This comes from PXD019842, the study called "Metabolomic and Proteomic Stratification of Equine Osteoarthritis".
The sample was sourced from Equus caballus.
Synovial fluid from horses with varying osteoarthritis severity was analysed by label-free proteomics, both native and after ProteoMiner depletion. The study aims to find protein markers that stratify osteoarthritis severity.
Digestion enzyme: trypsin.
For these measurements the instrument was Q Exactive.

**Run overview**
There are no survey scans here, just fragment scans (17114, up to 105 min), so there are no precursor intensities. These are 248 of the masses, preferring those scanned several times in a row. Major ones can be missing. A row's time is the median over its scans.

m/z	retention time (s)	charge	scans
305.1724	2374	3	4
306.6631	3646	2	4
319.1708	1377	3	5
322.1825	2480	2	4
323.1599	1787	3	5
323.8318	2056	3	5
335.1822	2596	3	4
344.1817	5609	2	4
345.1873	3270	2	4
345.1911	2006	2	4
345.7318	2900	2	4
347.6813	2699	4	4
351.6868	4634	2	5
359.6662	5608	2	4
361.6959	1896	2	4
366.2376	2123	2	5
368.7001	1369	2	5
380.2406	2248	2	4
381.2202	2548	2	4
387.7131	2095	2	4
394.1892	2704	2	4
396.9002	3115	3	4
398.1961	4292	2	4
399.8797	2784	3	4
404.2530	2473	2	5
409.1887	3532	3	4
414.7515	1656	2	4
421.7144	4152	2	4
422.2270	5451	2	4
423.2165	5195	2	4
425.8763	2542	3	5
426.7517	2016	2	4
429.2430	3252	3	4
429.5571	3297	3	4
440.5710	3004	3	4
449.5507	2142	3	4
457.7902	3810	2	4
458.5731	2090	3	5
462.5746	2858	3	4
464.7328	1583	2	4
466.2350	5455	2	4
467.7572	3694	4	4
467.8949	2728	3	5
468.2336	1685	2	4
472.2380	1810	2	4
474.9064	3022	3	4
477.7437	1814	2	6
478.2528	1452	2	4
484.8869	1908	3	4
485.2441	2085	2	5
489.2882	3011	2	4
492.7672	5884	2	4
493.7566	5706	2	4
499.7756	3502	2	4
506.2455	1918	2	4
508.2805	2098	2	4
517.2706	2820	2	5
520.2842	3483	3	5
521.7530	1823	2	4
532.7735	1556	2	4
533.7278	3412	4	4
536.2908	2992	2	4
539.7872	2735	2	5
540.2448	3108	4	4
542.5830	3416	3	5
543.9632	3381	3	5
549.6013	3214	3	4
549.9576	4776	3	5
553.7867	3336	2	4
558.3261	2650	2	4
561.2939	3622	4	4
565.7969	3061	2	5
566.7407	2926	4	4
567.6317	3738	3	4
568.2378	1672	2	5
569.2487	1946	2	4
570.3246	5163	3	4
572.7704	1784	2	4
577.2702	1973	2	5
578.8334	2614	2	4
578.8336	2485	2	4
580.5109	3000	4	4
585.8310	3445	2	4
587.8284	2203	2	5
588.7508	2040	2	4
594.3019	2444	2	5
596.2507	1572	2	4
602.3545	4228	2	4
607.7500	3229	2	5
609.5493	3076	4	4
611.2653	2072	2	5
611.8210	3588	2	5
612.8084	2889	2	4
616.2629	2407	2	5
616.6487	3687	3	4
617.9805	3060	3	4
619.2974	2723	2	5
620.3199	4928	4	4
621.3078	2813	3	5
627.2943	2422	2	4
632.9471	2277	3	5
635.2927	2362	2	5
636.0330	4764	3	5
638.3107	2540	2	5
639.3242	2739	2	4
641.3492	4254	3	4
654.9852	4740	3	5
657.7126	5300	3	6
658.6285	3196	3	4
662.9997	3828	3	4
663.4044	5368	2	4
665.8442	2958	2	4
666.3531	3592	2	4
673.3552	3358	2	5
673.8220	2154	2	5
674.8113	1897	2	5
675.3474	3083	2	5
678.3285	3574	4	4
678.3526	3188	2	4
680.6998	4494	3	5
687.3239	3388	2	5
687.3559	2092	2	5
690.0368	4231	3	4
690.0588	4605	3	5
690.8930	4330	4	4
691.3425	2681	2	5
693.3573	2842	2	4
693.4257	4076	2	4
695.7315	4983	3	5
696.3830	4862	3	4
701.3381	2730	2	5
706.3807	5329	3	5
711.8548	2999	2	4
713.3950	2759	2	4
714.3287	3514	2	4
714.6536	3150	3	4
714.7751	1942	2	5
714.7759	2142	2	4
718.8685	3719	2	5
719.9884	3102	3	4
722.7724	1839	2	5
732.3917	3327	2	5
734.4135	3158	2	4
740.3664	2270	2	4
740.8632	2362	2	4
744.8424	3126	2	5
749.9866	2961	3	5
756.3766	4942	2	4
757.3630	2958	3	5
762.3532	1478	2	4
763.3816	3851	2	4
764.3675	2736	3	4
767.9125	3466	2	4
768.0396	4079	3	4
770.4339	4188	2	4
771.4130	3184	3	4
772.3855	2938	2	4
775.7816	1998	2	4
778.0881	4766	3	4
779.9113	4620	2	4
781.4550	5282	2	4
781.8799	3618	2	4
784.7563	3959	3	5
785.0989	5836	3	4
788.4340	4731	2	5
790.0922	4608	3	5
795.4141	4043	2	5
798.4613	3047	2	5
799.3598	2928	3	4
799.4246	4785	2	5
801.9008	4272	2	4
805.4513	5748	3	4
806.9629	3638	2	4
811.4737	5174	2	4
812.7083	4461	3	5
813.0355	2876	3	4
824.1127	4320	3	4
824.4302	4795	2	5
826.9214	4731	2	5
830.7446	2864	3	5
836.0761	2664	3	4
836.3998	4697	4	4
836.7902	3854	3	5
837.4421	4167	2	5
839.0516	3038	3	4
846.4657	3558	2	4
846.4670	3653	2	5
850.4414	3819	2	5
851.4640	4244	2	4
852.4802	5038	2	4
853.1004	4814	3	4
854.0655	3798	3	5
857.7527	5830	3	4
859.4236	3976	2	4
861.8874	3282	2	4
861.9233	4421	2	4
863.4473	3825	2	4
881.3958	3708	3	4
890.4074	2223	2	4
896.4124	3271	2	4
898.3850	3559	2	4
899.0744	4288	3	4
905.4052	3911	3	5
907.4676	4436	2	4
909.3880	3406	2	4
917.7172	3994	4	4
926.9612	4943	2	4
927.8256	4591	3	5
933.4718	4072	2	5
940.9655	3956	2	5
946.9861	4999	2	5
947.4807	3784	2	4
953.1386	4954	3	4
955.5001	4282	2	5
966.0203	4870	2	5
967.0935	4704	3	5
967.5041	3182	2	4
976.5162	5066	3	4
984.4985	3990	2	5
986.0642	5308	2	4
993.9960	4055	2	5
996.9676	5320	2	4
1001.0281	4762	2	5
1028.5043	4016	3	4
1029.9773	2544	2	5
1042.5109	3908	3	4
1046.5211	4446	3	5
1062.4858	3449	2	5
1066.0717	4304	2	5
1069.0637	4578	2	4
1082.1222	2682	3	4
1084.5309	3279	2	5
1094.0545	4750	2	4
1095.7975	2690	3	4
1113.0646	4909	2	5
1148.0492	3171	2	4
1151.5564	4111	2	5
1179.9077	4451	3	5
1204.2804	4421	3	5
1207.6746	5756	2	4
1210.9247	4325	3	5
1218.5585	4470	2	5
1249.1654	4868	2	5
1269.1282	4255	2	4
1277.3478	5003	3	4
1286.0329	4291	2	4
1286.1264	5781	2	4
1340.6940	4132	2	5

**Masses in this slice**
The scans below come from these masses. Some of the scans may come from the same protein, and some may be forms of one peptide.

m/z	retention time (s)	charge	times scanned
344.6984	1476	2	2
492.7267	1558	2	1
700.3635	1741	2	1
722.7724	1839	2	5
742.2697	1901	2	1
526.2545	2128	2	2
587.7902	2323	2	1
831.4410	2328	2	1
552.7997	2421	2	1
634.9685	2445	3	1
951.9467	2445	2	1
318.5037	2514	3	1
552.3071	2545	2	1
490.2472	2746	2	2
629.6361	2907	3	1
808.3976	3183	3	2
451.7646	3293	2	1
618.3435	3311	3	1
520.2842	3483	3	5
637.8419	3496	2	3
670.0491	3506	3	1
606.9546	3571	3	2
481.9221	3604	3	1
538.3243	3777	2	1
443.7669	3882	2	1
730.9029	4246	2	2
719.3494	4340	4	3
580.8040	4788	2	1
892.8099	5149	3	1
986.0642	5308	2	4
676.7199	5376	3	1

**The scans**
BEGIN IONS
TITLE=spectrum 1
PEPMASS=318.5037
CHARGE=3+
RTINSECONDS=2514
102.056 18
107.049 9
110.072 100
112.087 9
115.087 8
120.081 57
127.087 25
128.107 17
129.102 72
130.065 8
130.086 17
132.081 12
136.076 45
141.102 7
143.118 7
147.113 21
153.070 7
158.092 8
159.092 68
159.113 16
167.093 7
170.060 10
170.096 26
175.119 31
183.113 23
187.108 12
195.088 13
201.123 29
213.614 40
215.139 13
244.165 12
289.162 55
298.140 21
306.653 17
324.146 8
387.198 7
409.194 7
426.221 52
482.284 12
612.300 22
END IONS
Match: LEVWHGGR (confidence 99%)
Assigned peaks:
immonium H	110.072
immonium W	159.092
y3	289.162
y4	426.221
y4 2+	213.614
y1	175.119
y5	612.300
y5-NH3 2+	298.140
immonium E	102.056
y5 2+	306.653
int. HG	195.088
a2	215.139
immonium R-NH3	112.087
y1-NH3	158.092
int. WH	324.146
y4-NH3	409.194
int. HG-CO	167.093

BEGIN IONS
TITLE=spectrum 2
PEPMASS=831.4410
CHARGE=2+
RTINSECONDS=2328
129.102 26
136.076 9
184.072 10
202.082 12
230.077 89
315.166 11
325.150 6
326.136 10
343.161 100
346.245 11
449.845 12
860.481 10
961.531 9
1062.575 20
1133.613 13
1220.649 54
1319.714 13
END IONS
Match: NDLVSATTTQVADAKK (confidence 99%)
Assigned peaks:
b3	343.161
b2	230.077
y12	1220.649
y1-H2O	129.102
y10	1062.575
y11	1133.613
y13	1319.714
a2	202.082
y3	346.245
a3	315.166
y8	860.481
b3-NH3	326.136
y9	961.531
b3-H2O	325.150

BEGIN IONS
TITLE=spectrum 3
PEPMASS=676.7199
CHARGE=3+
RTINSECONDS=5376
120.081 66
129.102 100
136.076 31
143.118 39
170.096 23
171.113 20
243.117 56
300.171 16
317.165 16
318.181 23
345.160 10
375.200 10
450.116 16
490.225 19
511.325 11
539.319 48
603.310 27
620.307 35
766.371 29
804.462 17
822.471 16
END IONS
Match: (+57.02)-LPTGLPVSLLTLYLDNNK (confidence 40%)
Assigned peaks:
y1-H2O	129.102
b5	539.319
a1	143.118
immonium Y	136.076
y6	766.371
y5	603.310
b1	171.113
y4	490.225
b8-H2O	804.462
b8	822.471
a5	511.325
y3	375.200

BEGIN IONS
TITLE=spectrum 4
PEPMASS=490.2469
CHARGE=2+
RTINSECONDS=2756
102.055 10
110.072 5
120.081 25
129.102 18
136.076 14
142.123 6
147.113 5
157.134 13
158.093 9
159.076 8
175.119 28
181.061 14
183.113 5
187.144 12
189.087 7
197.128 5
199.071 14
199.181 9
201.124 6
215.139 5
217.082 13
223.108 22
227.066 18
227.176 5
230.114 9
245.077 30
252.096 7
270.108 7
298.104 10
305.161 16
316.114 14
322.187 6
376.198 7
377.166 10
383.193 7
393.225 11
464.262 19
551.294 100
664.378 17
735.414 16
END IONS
Match: EDAISAAFR (confidence 99%)
Assigned peaks:
y5	551.294
b2	245.077
y1	175.119
immonium F	120.081
y4	464.262
b2-H2O	227.066
y6	664.378
y2-NH3	305.161
y7	735.414
b3	316.114
a2	217.082
y3	393.225
a1	102.055
b3-H2O	298.104
int. SAA	230.114
y1-NH3	158.093
int. SA	159.076
y3-NH3	376.198
y2	322.187
int. IS	201.124
int. IS-H2O	183.113

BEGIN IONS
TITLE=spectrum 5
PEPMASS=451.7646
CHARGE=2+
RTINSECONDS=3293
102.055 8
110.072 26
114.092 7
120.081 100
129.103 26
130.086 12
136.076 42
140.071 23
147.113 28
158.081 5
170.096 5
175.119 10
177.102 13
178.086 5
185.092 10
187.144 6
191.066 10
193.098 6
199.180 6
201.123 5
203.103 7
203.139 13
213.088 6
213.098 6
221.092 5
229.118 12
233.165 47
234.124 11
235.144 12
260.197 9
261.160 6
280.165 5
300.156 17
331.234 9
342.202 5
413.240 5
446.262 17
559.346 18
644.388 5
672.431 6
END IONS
Match: ETLLDAIK (confidence 99%)
Assigned peaks:
y1	147.113
y1-H2O	129.103
y5	559.346
y4	446.262
int. LDA	300.156
y1-NH3	130.086
y3	331.234
y2	260.197
a1	102.055
a2	203.103
b2-H2O	213.088
y6	672.431
int. LLD	342.202
int. LLDA	413.240

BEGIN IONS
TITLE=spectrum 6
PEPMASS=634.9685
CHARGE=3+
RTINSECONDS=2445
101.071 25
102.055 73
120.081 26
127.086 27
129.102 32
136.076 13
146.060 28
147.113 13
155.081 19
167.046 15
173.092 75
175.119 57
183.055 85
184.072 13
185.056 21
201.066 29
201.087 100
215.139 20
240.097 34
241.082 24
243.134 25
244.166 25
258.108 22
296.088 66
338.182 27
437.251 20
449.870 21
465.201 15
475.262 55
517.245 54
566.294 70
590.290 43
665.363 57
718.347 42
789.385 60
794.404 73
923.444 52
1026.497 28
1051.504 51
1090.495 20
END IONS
Match: AELEEQLGPM(+15.99)AQDTQAR (confidence 99%)
Assigned peaks:
b2	201.087
a2	173.092
immonium E	102.055
y7	789.385
y1	175.119
y4	475.262
y9 2+	517.245
y5	590.290
y6	718.347
y10-CH4SO	1026.497
immonium Q	101.071
y10	1090.495

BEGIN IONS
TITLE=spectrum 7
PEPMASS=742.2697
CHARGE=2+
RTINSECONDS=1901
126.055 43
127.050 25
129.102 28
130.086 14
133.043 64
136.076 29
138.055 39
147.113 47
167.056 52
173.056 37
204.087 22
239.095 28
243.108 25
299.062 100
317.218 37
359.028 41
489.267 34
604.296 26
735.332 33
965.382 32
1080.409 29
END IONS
Match: GDAC(+57.02)DDDMDGDGIK (confidence 99%)
Assigned peaks:
immonium C(cam)	133.043
y1	147.113
y3	317.218
b2	173.056
y5	489.267
y7	735.332
y9	965.382
y10	1080.409
y1-H2O	129.102
y6	604.296
y1-NH3	130.086

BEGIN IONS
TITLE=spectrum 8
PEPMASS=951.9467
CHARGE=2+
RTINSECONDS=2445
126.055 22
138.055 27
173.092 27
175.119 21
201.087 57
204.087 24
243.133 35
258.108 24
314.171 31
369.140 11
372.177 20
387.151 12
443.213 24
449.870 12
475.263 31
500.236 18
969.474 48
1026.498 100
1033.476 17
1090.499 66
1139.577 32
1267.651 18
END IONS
Same neutral mass as scan 6, in a different charge state and at about the same time. The peaks in common include scan 6's b2, y1, y4 and y10.
Match: AELEEQLGPM(+15.99)AQDTQAR (confidence 90%)
Assigned peaks:
y10-CH4SO	1026.498
y10	1090.499
b2	201.087
y9-CH4SO	969.474
int. EL	243.133
y11-CH4SO	1139.577
y4	475.263
b3	314.171
a2	173.092
b4	443.213
int. EQ	258.108
y1	175.119
int. ELE	372.177
int. LEEQ	500.236
y9	1033.476
int. EEQ	387.151
int. EEQ-H2O	369.140

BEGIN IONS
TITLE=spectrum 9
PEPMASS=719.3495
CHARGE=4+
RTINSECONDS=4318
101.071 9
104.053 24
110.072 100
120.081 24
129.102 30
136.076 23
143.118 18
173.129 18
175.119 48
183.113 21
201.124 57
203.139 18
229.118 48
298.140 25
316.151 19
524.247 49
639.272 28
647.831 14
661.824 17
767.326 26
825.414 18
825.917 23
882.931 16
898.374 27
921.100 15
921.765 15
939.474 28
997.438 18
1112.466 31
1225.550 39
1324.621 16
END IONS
Match: IDSLLENDRQQTHVLDVMQDSFDR (confidence 99%)
Assigned peaks:
immonium H	110.072
a2	201.124
y4	524.247
y1	175.119
b2	229.118
y10	1225.550
y9	1112.466
b16 2+	939.474
y5	639.272
y7	898.374
y6	767.326
b3-H2O	298.140
immonium F	120.081
immonium M	104.053
b14 2+ isotope	825.917
b3	316.151
b14 2+	825.414
y8	997.438
y11	1324.621
y23 3+	921.100
immonium Q	101.071

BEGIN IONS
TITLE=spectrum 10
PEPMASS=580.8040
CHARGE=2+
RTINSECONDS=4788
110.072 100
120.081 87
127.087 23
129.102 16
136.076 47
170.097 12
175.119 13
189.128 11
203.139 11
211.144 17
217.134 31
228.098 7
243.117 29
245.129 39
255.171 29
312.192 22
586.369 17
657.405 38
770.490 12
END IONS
Match: no peptide assigned

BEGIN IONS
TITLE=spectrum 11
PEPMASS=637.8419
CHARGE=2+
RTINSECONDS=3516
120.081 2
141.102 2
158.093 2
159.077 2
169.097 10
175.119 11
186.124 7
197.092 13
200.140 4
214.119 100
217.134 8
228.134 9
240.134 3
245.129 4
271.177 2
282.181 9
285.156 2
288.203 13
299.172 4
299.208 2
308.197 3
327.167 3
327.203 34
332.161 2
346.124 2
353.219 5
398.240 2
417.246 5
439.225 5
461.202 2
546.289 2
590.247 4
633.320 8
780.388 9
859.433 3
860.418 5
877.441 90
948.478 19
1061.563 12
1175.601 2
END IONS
Match: VNLAPFSEELR (confidence 99%)
Assigned peaks:
b2	214.119
y7	877.441
b3	327.203
y8	948.478
b2-NH3	197.092
y2	288.203
y9	1061.563
y1	175.119
int. AP	169.097
y6	780.388
int. NL	228.134
int. LAP	282.181
y5	633.320
int. PF-CO	217.134
a2	186.124
y3	417.246
y7 2+	439.225
y7-NH3	860.418
int. NLA	299.172
int. PF	245.129
int. NL-CO	200.140
int. PFSEE	590.247
y7-H2O	859.433
b4	398.240
int. PFS	332.161
int. SEE	346.124
y2-NH3	271.177
a3	299.208
y10	1175.601
y1-NH3	158.093
int. PFSE	461.202
int. AP-CO	141.102
y4	546.289
immonium F	120.081

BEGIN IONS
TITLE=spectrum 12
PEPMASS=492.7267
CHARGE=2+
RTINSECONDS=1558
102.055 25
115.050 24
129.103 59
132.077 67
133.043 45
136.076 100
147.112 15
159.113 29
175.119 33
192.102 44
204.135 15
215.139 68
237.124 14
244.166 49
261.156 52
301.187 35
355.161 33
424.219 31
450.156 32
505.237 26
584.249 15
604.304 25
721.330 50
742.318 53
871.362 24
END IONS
Match: IEGTC(+57.02)YGGK (confidence 99%)
Assigned peaks:
immonium Y	136.076
a2	215.139
y1-H2O	129.103
y7	742.318
y3	261.156
immonium C(cam)	133.043
y4	424.219
immonium E	102.055
y8	871.362
y2	204.135
y5	584.249
y1	147.112

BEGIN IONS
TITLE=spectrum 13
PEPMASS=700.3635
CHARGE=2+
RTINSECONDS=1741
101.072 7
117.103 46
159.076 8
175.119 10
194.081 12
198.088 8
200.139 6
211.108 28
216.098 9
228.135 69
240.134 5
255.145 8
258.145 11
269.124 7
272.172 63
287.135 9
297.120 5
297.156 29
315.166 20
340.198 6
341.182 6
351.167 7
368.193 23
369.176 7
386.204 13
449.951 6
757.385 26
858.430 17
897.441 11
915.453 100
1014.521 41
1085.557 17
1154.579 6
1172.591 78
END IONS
Match: VQSAVGTGPTTEPR (confidence 99%)
Assigned peaks:
y9	915.453
y12	1172.591
b2	228.135
y2	272.172
y10	1014.521
b3-H2O	297.156
b2-NH3	211.108
y7	757.385
b4-H2O	368.193
b3	315.166
y8	858.430
y11	1085.557
b4	386.204
int. SAV	258.145
y9-H2O	897.441
y1	175.119
int. QSA	287.135
int. QS	216.098
int. QS-H2O	198.088
y2-NH3	255.145
int. SA	159.076
int. QSA-H2O	269.124
b4-NH3	369.176
immonium Q	101.072
y12-H2O	1154.579
a2	200.139
int. SAV-H2O	240.134

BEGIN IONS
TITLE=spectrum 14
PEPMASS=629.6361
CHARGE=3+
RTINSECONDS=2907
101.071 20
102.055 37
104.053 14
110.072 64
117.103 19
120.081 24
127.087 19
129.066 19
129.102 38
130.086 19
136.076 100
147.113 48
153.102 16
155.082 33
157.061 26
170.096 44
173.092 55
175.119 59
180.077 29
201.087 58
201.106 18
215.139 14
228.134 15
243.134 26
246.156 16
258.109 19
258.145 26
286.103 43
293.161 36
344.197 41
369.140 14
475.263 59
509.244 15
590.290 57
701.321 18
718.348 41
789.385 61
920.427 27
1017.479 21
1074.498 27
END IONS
Relative to scan 8, the neutral mass is about 15.99 Da lighter. Recurring here: scan 8's b2, y1 and y4. Moved by the same mass: that scan's y9 to 1017.479, y10 to 1074.498.
Match: AELEEQLGPMAQDTQAR (confidence 99%)
Assigned peaks:
y7	789.385
y1	175.119
y4	475.263
b2	201.087
y5	590.290
a2	173.092
y6	718.348
immonium E	102.055
y10	1074.498
y8	920.427
y9	1017.479
immonium Q	101.071
y6-NH3	701.321
y2	246.156
y9 2+	509.244
immonium M	104.053

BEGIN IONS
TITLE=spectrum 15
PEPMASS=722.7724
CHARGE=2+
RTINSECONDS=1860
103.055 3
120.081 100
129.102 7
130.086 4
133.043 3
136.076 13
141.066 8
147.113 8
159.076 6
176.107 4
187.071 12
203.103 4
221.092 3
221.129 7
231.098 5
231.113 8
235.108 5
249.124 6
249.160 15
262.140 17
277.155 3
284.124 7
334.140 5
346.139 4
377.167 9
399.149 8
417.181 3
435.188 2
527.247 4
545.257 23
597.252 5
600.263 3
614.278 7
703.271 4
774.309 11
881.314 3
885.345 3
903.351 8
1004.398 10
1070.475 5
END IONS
Match: ADFTEC(+57.02)C(+57.02)P(+15.99)ADDK (confidence 55%)
Assigned peaks:
immonium F	120.081
y2	262.140
b2	187.071
y3	377.167
int. FT-H2O	231.113
y1	147.113
y1-H2O	129.102
int. FT-CO	221.129
int. FT	249.124
a2	159.076
int. TE	231.098
b3	334.140
y6-H2O	703.271
y1-NH3	130.086
int. TE-CO	203.103
b4-H2O	417.181
immonium C(cam)	133.043
y7	881.314
b4	435.188

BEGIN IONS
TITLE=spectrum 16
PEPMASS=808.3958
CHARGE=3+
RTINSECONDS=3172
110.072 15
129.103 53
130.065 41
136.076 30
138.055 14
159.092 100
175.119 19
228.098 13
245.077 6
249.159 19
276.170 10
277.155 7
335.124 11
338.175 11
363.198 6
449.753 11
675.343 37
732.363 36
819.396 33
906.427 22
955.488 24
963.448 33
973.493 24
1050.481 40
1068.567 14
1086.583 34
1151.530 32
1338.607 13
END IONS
Match: KPGSSGTLSASIWTSGSSGPGSASTR (confidence 90%)
Assigned peaks:
immonium W	159.092
y12	1050.481
y7	675.343
y8	732.363
b12	1086.583
y11	963.448
y9	819.396
y13	1151.530
b11-H2O	955.488
b11	973.493
y10	906.427
y1	175.119
b12-H2O	1068.567
y7 2+	338.175
y2	276.170
y3	363.198

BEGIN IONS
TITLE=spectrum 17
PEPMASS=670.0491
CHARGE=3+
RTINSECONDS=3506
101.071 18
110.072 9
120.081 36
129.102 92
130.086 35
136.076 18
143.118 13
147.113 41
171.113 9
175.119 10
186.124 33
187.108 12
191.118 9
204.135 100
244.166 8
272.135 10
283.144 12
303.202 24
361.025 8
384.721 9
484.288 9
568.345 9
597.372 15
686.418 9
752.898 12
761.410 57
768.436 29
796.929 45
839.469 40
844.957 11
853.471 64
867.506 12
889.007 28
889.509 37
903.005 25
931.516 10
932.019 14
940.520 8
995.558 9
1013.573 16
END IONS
Match: RDVLLNGVQPSRADALVGK (confidence 99%)
Assigned peaks:
y2	204.135
y1-H2O	129.102
b16 2+	853.471
b14 2+	761.410
b15 2+	796.929
y1	147.113
y1-NH3	130.086
y2-H2O	186.124
b7	768.436
b17 2+	903.005
y3	303.202
immonium Q	101.071
y10	1013.573
b5	597.372
b18 2+ isotope	932.019
b14-NH3 2+	752.898
y2-NH3	187.108
b8	867.506
b16-NH3 2+	844.957
b18 2+	931.516
b2	272.135
b9	995.558
b7 2+	384.721
b4	484.288
y5 2+	244.166

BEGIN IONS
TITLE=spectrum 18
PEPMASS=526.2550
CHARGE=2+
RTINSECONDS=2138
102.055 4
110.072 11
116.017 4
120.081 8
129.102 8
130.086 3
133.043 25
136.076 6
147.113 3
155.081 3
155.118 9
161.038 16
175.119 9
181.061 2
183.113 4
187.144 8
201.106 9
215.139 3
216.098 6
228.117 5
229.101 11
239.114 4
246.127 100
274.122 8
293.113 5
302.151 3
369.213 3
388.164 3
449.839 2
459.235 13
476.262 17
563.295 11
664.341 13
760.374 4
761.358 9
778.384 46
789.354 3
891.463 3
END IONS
Match: C(+57.02)INTSPGFR (confidence 99%)
Assigned peaks:
a2	246.127
y7	778.384
a1	133.043
y4	476.262
y6	664.341
y4-NH3	459.235
y5	563.295
y7-NH3	761.358
y1	175.119
b2	274.122
immonium F	120.081
int. NT	216.098
y7-H2O	760.374
int. PG	155.081
int. PGF	302.151
y8	891.463
b3	388.164

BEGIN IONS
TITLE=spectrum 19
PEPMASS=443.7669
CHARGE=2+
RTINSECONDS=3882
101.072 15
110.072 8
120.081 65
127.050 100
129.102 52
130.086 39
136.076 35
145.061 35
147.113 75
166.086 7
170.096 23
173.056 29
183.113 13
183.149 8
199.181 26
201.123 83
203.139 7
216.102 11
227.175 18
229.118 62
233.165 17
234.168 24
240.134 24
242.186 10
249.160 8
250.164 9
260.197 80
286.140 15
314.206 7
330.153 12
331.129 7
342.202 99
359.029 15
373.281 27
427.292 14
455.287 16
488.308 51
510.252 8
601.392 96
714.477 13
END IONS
Match: GDILDILK (confidence 99%)
Assigned peaks:
int. DIL	342.202
y5	601.392
y2	260.197
y1	147.113
y1-H2O	129.102
y4	488.308
y1-NH3	130.086
a2	145.061
b2	173.056
y3	373.281
int. ILDI	455.287
b3	286.140
y6	714.477
y2-H2O	242.186

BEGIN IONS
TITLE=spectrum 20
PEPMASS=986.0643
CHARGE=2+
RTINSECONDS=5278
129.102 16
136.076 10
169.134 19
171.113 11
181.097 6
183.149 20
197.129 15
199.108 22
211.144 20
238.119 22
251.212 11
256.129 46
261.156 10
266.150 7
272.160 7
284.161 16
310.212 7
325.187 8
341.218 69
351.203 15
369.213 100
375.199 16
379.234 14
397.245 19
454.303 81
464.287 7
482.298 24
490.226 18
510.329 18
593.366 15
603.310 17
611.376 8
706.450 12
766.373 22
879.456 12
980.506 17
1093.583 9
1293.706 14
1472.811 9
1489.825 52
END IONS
Match: LPTGLPVSLLTLYLDNNK (confidence 99%)
Assigned peaks:
b4	369.213
a5	454.303
a4	341.218
y13	1489.825
int. PTG	256.129
b5	482.298
int. PTG-H2O	238.119
y6	766.373
int. PT	199.108
b2	211.144
a2	183.149
int. LPVS	397.245
int. PV-CO	169.134
y4	490.226
int. PVSLL	510.329
y5	603.310
y8	980.506
y3	375.199
y1-H2O	129.102
int. PVS	284.161
int. PV	197.129
b4-H2O	351.203
y11	1293.706
y7	879.456
int. GL	171.113
y2	261.156
immonium Y	136.076
y13-NH3	1472.811
y9	1093.583
int. PVSLLT	611.376
int. PVS-H2O	266.150
b5-H2O	464.287
int. TGL	272.160
int. LPV	310.212
int. PT-H2O	181.097

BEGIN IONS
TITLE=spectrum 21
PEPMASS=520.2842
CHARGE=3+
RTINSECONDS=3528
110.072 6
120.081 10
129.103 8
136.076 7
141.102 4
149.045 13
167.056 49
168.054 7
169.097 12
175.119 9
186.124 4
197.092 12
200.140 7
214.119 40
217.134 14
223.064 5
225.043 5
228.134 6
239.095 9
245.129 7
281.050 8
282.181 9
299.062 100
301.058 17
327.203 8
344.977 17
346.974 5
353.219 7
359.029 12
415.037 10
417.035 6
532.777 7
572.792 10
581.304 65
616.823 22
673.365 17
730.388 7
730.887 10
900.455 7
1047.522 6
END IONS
Compared with scan 11, this peptide measures about 284.16 Da heavier. The peaks in common include that scan's b2, b3 and y1. Moved by the same mass, divided by the ion's charge: that scan's y7 2+ to 581.304 (y9 2+ here).
Match: VNLAPFSEELRQR (confidence 99%)
Assigned peaks:
y9 2+	581.304
b2	214.119
y10 2+	616.823
y11 2+	673.365
b2-NH3	197.092
immonium F	120.081
y12 2+ isotope	730.887
y9-NH3 2+	572.792
y1	175.119
int. LAP	282.181
b3	327.203
y12 2+	730.388
y7-NH3	900.455
y8 2+	532.777
y8-NH3	1047.522
a2	186.124

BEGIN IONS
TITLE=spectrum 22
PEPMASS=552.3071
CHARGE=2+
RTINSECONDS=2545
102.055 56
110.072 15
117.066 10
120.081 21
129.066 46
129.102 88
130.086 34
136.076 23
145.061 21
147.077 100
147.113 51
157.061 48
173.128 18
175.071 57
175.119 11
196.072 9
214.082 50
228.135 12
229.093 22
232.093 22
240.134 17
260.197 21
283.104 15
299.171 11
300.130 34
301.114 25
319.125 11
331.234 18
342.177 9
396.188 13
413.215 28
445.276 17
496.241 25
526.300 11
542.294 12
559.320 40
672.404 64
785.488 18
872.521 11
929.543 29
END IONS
Match: SSGSLLNNAIK (confidence 99%)
Assigned peaks:
a2	147.077
y1-H2O	129.102
y6	672.404
b2	175.071
y1	147.113
b3-H2O	214.082
b2-H2O	157.061
y5	559.320
y1-NH3	130.086
int. NNA	300.130
y9	929.543
int. LNNA	413.215
b4-H2O	301.114
int. NN	229.093
b3	232.093
int. SG	145.061
y2	260.197
y3	331.234
y7	785.488
y4	445.276
int. LN	228.135
y5-NH3	542.294
b4	319.125
int. NAI	299.171
y8	872.521
int. SG-CO	117.066
int. LNN	342.177

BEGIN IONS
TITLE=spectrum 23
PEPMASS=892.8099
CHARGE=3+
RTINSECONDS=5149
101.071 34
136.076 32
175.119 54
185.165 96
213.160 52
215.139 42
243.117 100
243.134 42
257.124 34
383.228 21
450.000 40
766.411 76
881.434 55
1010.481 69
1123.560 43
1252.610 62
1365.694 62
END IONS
Match: VISTVTNNIQQIIEIEDTFETLR (confidence 90%)
Assigned peaks:
a2	185.165
y6	766.411
y8	1010.481
y11	1365.694
y10	1252.610
y7	881.434
y1	175.119
b2	213.160
y9	1123.560
int. IE	243.134
int. TL	215.139
immonium Q	101.071
int. QQ	257.124
b4-H2O	383.228

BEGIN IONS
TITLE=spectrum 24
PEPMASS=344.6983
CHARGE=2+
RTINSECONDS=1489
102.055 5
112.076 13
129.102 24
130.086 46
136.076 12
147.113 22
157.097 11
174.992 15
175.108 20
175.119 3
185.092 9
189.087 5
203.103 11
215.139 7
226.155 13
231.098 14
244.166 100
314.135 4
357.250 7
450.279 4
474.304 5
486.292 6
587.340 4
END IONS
Match: TIASTPV (confidence 90%)
Assigned peaks:
b2	215.139
y6	587.340

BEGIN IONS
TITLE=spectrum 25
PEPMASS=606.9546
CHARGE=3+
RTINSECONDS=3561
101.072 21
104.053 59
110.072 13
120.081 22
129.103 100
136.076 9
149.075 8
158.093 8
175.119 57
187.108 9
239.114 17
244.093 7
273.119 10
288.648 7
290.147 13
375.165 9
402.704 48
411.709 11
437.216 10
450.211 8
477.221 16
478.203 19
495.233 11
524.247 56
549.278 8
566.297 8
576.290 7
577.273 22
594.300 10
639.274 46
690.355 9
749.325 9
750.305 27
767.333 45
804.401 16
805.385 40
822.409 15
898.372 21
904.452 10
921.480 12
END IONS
Relative to scan 9, the neutral mass is about 1055.53 Da lighter. Recurring here: scan 9's y1, y4, y5, y6 and y7. Moved by the same mass, divided by the ion's charge: that scan's b16 2+ to 411.709 (b7 2+ here).
Match: QQTHVLDVMQDSFDR (confidence 99%)
Assigned peaks:
immonium M	104.053
y1	175.119
y4	524.247
b7-H2O 2+	402.704
y5	639.274
y6	767.333
b7-NH3	805.385
y6-NH3	750.305
immonium F	120.081
b5-NH3	577.273
y7	898.372
a1	101.072
b4-NH3	478.203
b2-H2O	239.114
b4-H2O	477.221
b7-H2O	804.401
b7	822.409
immonium H	110.072
y2	290.147
b8	921.480
b7 2+	411.709
b4	495.233
y2-NH3	273.119
b5	594.300
b8-NH3	904.452
y3	437.216
y6-H2O 2+	375.165
b6-NH3	690.355
y6-H2O	749.325
y1-NH3	158.093
b5-H2O	576.290
b5-H2O 2+	288.648
int. QD	244.093

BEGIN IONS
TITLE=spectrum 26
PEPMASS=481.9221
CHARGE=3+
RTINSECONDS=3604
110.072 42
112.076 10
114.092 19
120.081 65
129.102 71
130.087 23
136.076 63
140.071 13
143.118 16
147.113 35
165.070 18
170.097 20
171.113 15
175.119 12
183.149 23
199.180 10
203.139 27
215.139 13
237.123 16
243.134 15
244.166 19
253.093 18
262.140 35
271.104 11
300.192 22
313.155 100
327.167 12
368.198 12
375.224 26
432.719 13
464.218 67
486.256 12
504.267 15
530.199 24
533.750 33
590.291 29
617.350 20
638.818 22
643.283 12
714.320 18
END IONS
Match: YNHDIALLELDK (confidence 99%)
Assigned peaks:
y1-H2O	129.102
immonium Y	136.076
immonium H	110.072
y2	262.140
y1	147.113
y3	375.224
b4	530.199
y1-NH3	130.087
y5	617.350
b6	714.320
y4	504.267
y4-H2O	486.256
b5	643.283

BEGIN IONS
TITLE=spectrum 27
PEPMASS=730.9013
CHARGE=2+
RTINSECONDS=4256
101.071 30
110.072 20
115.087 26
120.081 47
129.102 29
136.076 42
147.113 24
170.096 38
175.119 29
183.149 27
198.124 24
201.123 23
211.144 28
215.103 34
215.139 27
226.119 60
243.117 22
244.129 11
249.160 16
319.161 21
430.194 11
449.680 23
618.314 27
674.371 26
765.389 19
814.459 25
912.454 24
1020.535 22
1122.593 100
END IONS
Match: IPQPLFFINSER (confidence 99%)
Assigned peaks:
y9	1122.593
immonium F	120.081
immonium Q	101.071
y1	175.119
b2	211.144
a2	183.149
y7	912.454
y6	765.389

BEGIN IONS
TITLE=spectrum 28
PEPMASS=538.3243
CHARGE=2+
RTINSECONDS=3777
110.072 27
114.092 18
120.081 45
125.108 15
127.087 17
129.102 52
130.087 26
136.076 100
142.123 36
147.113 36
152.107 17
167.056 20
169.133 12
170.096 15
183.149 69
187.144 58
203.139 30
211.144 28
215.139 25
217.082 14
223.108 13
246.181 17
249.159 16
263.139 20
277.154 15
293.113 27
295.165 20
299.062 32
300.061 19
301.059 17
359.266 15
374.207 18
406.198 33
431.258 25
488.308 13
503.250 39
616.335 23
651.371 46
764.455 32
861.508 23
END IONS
Match: LTPLYELVK (confidence 99%)
Assigned peaks:
immonium Y	136.076
a2	187.144
y1-H2O	129.102
y5	651.371
int. PLYE	503.250
y1	147.113
int. LYE	406.198
y6	764.455
y1-NH3	130.087
y7 2+	431.258
b2	215.139
int. PLYEL	616.335
y7	861.508
int. PLY	374.207
y2	246.181
y3	359.266
y4	488.308

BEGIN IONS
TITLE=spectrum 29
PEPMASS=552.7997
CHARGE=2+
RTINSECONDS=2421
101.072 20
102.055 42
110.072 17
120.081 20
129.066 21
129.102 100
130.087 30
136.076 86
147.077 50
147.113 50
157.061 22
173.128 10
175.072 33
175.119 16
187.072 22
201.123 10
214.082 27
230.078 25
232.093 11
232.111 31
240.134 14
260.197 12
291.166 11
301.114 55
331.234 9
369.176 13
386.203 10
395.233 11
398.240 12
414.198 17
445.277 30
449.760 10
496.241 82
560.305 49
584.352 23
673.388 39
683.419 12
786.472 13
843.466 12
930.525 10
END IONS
Relative to scan 22, this peptide measures about 0.99 Da heavier. Shared peaks include that scan's b2, b3, y1, y2, y3 and y4. Moved by the same mass: scan 22's y5 to 560.305, y6 to 673.388, y7 to 786.472, y9 to 930.525.
Match: SSGSLLN(+0.98)NAIK (confidence 95%)
Assigned peaks:
y1-H2O	129.102
b4-H2O	301.114
a2	147.077
y1	147.113
y5	560.305
y6	673.388
b2	175.072
y1-NH3	130.087
y4	445.277
b3-H2O	214.082
int. N(+0.98)N	230.078
b2-H2O	157.061
b5-H2O	414.198
y7	786.472
y2	260.197
b3	232.093
y9	930.525
int. SL-CO	173.128
int. SL	201.123
y3	331.234

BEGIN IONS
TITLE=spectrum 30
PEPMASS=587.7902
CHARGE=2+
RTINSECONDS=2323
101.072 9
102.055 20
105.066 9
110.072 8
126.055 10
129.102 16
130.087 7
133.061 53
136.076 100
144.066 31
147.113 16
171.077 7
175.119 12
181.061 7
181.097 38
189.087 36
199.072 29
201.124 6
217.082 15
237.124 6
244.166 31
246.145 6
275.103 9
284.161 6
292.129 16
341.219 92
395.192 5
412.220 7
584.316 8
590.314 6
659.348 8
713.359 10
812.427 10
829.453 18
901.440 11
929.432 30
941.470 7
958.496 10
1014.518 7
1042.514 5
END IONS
Match: DTEGLRQELN (confidence 99%)
Assigned peaks:
y1	133.061
a2	189.087
b8	929.432
b2-H2O	199.072
immonium E	102.055
y7	829.453
b2	217.082
a8	901.440
y8	958.496
y7-NH3	812.427
immonium Q	101.072
y5	659.348
a9	1014.518
y8-NH3	941.470
y2	246.145
b9	1042.514

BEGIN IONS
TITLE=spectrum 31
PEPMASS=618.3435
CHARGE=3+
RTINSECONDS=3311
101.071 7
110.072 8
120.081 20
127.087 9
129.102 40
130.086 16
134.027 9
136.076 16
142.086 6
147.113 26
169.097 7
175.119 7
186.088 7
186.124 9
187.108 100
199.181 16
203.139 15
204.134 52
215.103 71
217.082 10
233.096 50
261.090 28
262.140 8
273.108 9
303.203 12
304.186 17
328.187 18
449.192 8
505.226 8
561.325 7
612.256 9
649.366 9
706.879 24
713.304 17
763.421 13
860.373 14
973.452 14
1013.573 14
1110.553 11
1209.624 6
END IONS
Compared with scan 17, this peptide measures about 155.12 Da lighter. Shared peaks include that scan's y1, y2, y3 and y10.
Match: DVLLN(+0.98)GVQPSRADALVGK (confidence 90%)
Assigned peaks:
a2	187.108
b2	215.103
y2	204.134
y1-H2O	129.102
y1	147.113
y14 2+	706.879
b3	328.187
y1-NH3	130.086
y10	1013.573
y15 2+	763.421
y3	303.203
y13 2+	649.366
y2-H2O	186.124
immonium Q	101.071

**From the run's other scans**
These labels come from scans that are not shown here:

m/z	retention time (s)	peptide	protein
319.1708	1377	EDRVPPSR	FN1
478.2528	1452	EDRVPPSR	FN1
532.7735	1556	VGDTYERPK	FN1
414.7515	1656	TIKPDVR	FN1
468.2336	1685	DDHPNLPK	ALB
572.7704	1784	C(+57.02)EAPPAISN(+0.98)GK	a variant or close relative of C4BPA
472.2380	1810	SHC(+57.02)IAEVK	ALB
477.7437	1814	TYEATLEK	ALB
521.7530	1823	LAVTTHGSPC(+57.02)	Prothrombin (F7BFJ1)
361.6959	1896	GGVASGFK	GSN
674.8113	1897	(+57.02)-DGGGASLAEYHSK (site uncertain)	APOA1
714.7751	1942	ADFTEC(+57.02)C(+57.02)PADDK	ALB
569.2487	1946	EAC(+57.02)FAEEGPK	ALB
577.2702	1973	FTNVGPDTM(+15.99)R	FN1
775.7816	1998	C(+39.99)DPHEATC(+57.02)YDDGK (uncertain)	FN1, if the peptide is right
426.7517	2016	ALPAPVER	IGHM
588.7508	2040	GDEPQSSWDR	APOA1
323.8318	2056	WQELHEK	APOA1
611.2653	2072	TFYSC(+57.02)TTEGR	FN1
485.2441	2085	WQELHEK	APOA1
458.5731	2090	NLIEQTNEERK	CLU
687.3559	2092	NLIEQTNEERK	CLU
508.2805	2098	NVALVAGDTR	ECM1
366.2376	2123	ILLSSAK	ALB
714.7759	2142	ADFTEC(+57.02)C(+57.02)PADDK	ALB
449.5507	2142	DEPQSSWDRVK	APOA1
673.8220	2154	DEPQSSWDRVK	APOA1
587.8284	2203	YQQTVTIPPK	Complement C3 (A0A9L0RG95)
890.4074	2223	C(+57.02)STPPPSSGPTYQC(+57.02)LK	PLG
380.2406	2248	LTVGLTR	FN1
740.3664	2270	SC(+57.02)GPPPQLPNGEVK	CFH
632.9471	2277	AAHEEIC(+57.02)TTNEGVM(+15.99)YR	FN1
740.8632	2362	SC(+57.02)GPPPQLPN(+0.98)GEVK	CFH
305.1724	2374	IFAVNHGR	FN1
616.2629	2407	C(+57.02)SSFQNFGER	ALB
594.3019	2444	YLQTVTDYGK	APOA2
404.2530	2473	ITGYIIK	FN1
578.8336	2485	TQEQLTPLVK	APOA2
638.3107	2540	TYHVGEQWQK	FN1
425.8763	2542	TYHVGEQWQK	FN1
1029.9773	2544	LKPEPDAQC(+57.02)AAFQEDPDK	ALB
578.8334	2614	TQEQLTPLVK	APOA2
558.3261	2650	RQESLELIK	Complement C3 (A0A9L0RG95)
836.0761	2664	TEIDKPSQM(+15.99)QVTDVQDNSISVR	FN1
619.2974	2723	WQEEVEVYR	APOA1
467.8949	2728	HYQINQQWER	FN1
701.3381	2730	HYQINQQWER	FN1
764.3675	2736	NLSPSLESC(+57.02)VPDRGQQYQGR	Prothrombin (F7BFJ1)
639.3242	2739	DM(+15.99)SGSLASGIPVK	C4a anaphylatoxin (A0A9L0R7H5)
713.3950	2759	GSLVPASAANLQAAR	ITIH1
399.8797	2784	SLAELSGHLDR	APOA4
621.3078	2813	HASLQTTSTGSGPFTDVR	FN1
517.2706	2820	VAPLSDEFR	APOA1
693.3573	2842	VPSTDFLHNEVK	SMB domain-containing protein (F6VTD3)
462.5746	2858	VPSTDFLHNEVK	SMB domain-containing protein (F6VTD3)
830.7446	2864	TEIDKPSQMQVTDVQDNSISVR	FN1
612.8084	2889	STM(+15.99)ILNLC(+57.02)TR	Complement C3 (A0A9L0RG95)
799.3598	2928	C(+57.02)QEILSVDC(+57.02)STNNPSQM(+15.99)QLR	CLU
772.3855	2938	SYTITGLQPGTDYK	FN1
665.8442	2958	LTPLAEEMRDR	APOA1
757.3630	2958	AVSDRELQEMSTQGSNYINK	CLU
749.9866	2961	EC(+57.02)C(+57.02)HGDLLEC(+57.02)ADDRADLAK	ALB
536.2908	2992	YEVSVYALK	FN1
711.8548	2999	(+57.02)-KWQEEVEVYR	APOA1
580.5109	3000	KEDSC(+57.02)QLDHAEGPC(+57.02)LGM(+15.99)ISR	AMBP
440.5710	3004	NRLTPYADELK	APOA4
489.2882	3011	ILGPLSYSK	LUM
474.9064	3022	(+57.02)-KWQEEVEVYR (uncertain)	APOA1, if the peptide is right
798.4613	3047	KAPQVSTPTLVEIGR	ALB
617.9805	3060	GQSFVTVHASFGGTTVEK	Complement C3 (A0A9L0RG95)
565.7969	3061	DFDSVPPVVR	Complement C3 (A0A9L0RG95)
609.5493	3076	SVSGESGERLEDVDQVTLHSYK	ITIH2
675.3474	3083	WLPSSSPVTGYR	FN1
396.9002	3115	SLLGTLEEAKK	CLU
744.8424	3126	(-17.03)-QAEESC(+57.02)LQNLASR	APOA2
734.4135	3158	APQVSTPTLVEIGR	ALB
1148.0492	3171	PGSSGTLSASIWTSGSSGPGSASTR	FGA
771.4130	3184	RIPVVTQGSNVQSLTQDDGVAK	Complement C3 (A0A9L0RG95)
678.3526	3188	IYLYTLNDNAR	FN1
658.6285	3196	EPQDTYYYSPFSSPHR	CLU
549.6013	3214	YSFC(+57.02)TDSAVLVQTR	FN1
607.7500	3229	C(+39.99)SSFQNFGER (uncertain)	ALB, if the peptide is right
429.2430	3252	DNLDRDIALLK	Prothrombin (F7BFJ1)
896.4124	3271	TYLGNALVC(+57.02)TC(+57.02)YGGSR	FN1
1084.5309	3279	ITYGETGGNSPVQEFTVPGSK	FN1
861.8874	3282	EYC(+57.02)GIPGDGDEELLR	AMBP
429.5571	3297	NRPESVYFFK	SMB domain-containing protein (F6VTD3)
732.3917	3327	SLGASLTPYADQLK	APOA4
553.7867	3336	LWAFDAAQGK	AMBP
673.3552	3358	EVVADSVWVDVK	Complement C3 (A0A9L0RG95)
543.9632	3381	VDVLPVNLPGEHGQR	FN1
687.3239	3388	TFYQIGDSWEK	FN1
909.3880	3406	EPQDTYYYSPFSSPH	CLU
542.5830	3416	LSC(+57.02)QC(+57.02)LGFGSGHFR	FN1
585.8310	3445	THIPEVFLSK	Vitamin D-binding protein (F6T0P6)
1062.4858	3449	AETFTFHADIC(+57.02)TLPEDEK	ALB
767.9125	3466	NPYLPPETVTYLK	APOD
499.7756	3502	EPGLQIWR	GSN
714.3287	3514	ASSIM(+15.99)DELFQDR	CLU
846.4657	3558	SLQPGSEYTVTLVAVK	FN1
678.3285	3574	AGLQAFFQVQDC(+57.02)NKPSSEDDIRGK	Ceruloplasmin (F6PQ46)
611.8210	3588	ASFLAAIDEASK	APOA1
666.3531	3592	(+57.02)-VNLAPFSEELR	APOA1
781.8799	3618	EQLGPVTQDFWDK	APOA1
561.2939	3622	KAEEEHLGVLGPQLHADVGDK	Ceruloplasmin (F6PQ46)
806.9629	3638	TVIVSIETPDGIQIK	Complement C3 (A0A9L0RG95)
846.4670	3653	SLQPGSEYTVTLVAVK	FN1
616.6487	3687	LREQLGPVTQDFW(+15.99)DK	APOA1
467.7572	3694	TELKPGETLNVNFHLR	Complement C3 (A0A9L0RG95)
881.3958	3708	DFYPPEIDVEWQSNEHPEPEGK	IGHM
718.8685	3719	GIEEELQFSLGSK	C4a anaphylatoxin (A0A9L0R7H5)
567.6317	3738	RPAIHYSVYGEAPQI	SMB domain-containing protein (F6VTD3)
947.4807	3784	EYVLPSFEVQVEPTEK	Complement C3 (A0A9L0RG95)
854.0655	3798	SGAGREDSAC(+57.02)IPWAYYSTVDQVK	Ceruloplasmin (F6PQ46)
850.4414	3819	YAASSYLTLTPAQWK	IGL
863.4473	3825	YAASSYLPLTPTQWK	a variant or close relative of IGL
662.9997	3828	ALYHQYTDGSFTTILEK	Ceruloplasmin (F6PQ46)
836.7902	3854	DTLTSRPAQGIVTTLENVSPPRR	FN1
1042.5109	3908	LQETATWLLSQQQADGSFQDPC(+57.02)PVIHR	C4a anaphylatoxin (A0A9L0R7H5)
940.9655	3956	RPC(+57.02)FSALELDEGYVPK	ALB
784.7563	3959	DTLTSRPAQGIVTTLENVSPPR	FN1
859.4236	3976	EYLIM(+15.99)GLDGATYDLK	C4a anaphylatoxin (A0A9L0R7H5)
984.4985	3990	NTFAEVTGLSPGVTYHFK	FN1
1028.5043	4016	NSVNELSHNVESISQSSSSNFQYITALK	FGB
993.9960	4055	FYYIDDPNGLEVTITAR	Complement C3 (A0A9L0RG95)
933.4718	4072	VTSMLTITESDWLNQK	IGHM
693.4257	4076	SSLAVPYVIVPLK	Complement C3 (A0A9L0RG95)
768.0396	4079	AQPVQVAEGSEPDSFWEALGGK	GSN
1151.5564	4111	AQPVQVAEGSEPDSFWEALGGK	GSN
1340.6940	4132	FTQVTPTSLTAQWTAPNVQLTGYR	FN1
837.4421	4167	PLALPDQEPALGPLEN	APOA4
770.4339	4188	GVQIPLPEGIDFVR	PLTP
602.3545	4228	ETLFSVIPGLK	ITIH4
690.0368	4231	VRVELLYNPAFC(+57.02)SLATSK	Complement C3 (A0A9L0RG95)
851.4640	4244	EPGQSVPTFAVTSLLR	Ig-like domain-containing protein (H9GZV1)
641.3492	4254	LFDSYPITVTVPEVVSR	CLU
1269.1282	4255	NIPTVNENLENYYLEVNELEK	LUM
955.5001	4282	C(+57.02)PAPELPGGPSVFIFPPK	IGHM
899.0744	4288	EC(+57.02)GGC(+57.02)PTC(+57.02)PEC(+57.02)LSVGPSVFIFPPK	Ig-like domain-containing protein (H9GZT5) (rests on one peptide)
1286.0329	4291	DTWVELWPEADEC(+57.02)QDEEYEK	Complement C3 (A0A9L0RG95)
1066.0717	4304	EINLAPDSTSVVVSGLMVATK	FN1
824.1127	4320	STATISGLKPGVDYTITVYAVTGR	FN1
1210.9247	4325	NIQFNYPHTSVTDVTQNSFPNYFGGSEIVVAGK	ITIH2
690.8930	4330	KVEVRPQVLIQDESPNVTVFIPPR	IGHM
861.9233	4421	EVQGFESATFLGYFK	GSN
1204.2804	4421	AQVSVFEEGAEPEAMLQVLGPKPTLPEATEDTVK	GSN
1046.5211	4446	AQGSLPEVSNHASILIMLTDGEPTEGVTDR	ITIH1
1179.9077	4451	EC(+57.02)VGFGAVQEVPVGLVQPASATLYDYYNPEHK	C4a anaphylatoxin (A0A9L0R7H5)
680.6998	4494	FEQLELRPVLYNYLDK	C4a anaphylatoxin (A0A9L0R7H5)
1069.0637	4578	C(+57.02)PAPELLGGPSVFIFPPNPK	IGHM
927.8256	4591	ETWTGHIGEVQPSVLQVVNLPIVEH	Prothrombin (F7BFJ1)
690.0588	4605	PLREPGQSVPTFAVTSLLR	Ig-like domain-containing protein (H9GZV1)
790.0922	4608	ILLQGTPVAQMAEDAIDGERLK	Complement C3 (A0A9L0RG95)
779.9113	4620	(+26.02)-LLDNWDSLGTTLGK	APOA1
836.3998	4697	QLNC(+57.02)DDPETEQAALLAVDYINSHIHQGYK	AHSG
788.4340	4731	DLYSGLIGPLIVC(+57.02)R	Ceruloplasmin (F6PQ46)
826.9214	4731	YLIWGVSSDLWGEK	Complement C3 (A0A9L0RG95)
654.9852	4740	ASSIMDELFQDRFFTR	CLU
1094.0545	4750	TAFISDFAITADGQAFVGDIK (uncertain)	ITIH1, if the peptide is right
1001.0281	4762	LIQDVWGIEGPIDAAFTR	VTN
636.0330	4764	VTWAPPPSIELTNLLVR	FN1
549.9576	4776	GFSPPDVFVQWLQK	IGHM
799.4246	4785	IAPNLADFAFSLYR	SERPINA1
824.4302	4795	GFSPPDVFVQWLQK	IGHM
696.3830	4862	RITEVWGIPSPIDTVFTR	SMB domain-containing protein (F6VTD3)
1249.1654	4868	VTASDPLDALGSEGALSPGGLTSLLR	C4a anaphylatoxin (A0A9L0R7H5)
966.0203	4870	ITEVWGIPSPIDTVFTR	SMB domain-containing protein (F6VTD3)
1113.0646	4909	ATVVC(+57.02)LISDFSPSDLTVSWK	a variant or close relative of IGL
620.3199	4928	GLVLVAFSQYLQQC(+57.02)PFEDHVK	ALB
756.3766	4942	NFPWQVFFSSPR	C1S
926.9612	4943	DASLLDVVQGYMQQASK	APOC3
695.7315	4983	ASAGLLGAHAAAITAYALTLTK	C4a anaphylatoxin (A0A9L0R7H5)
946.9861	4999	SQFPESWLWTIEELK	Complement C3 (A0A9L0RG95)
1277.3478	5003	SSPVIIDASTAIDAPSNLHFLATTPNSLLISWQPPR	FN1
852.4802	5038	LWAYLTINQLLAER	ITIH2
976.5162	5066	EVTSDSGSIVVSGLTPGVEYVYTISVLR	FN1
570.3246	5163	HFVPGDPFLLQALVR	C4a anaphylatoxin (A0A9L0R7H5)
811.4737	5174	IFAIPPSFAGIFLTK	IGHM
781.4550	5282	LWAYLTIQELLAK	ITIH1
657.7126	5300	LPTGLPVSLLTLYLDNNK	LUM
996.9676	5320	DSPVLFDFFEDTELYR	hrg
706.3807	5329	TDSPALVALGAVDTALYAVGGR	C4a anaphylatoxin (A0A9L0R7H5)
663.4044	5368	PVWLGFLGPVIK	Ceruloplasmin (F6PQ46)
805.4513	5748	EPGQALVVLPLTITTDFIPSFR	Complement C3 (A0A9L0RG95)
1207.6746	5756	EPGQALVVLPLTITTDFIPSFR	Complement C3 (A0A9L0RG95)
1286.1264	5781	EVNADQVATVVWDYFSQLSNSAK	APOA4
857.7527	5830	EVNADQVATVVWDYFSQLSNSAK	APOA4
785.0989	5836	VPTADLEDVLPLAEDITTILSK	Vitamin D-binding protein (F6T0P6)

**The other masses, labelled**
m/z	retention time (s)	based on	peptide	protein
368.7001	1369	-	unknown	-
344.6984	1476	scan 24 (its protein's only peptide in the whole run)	TIASTPV	Solute carrier family 23 member 2 (A0A5F5PPC8) (rests on one peptide)
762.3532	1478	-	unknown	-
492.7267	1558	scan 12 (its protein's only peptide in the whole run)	IEGTC(+57.02)YGGK	Beta-defensin 1 (A0A9E8JWP9) (rests on one peptide)
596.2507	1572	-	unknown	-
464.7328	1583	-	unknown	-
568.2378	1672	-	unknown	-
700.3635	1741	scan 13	VQSAVGTGPTTEPR	APOE
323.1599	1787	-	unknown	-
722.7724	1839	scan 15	ADFTEC(+57.02)C(+57.02)P(+15.99)ADDK (uncertain)	ALB, if the peptide is right
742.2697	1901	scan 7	GDAC(+57.02)DDDMDGDGIK	THBS4
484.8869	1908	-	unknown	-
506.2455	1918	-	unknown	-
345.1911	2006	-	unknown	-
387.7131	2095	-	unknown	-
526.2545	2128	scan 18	C(+57.02)INTSPGFR	COMP
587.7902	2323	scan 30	DTEGLRQELN	APOA1
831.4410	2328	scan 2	NDLVSATTTQVADAKK	ITIH2
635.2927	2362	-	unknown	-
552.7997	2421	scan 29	SSGSLLN(+0.98)NAIK	A2M
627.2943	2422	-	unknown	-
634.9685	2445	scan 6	AELEEQLGPM(+15.99)AQDTQAR	APOE
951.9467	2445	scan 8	AELEEQLGPM(+15.99)AQDTQAR	APOE
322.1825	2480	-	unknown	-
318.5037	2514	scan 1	LEVWHGGR	SSC5D
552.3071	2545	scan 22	SSGSLLNNAIK	A2M
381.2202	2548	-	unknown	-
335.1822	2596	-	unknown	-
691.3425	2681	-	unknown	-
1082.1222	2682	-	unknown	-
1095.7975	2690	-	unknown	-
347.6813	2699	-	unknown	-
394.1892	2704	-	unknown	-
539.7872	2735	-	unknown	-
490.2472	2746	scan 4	EDAISAAFR	LUM
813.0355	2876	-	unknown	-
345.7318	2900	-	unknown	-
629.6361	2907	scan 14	AELEEQLGPMAQDTQAR	APOE
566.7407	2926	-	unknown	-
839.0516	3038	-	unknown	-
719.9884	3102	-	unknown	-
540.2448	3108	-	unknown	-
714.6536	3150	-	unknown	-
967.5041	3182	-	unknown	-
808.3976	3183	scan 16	KPGSSGTLSASIWTSGSSGPGSASTR	FGA
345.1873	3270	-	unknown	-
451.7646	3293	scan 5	ETLLDAIK	COL14A1
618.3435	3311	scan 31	DVLLN(+0.98)GVQPSRADALVGK	Complement C3 (A0A9L0RG95)
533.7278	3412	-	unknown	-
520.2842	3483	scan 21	VNLAPFSEELRQR	APOA1
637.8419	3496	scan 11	VNLAPFSEELR	APOA1
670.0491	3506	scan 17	RDVLLNGVQPSRADALVGK	Complement C3 (A0A9L0RG95)
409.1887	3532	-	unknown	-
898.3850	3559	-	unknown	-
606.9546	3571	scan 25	QQTHVLDVMQDSFDR	CLU
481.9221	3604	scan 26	YNHDIALLELDK	Coagulation factor IX (F6RFT9)
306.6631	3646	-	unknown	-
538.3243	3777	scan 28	LTPLYELVK	Complement component C7 (A0A9L0TLN0)
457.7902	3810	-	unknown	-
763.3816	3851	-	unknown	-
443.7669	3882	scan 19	GDILDILK	SERPING1
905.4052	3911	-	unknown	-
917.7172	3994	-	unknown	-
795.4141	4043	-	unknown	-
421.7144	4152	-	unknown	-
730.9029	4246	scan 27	IPQPLFFINSER	PLA2G7
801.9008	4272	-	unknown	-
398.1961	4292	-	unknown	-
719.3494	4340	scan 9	IDSLLENDRQQTHVLDVMQDSFDR	CLU
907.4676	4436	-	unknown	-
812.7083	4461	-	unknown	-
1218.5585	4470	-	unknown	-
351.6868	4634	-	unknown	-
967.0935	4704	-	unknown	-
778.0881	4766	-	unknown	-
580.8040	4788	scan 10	unknown	-
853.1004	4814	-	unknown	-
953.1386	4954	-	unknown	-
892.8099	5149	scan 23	VISTVTNNIQQIIEIEDTFETLR	TGFBI
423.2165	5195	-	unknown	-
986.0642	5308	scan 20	LPTGLPVSLLTLYLDNNK	LUM
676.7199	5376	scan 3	(+57.02)-LPTGLPVSLLTLYLDNNK (only a guess)	LUM, if the peptide is right
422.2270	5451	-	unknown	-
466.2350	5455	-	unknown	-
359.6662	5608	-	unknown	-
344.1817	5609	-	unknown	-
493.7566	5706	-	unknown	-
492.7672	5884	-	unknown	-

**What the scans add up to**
- Scans 4 and 20: 2 peptides of Lumican (LUM, A0A9L0T021). These scans cover residues 189-197 and 215-232 of its 354 residues. Scan 3 may belong here too.
- Scans 6, 8, 13 and 14: 2 peptides of Apolipoprotein E (APOE, F6VBP9). These scans cover residues 91-107 and 287-300 of its 303 residues.
- Scans 9 and 25: 2 peptides of Clusterin (CLU, Q29482). These scans cover residues 158-181 of its 449 residues.
- Scans 11, 21 and 30: 3 peptides of Apolipoprotein A-I (APOA1, A0A9L0RR06). These scans cover residues 101-110 and 169-181 of its 251 residues.
- Scans 17 and 31: 2 peptides of Complement C3 (C3, A0A9L0RG95). These scans cover residues 377-395 of its 1736 residues.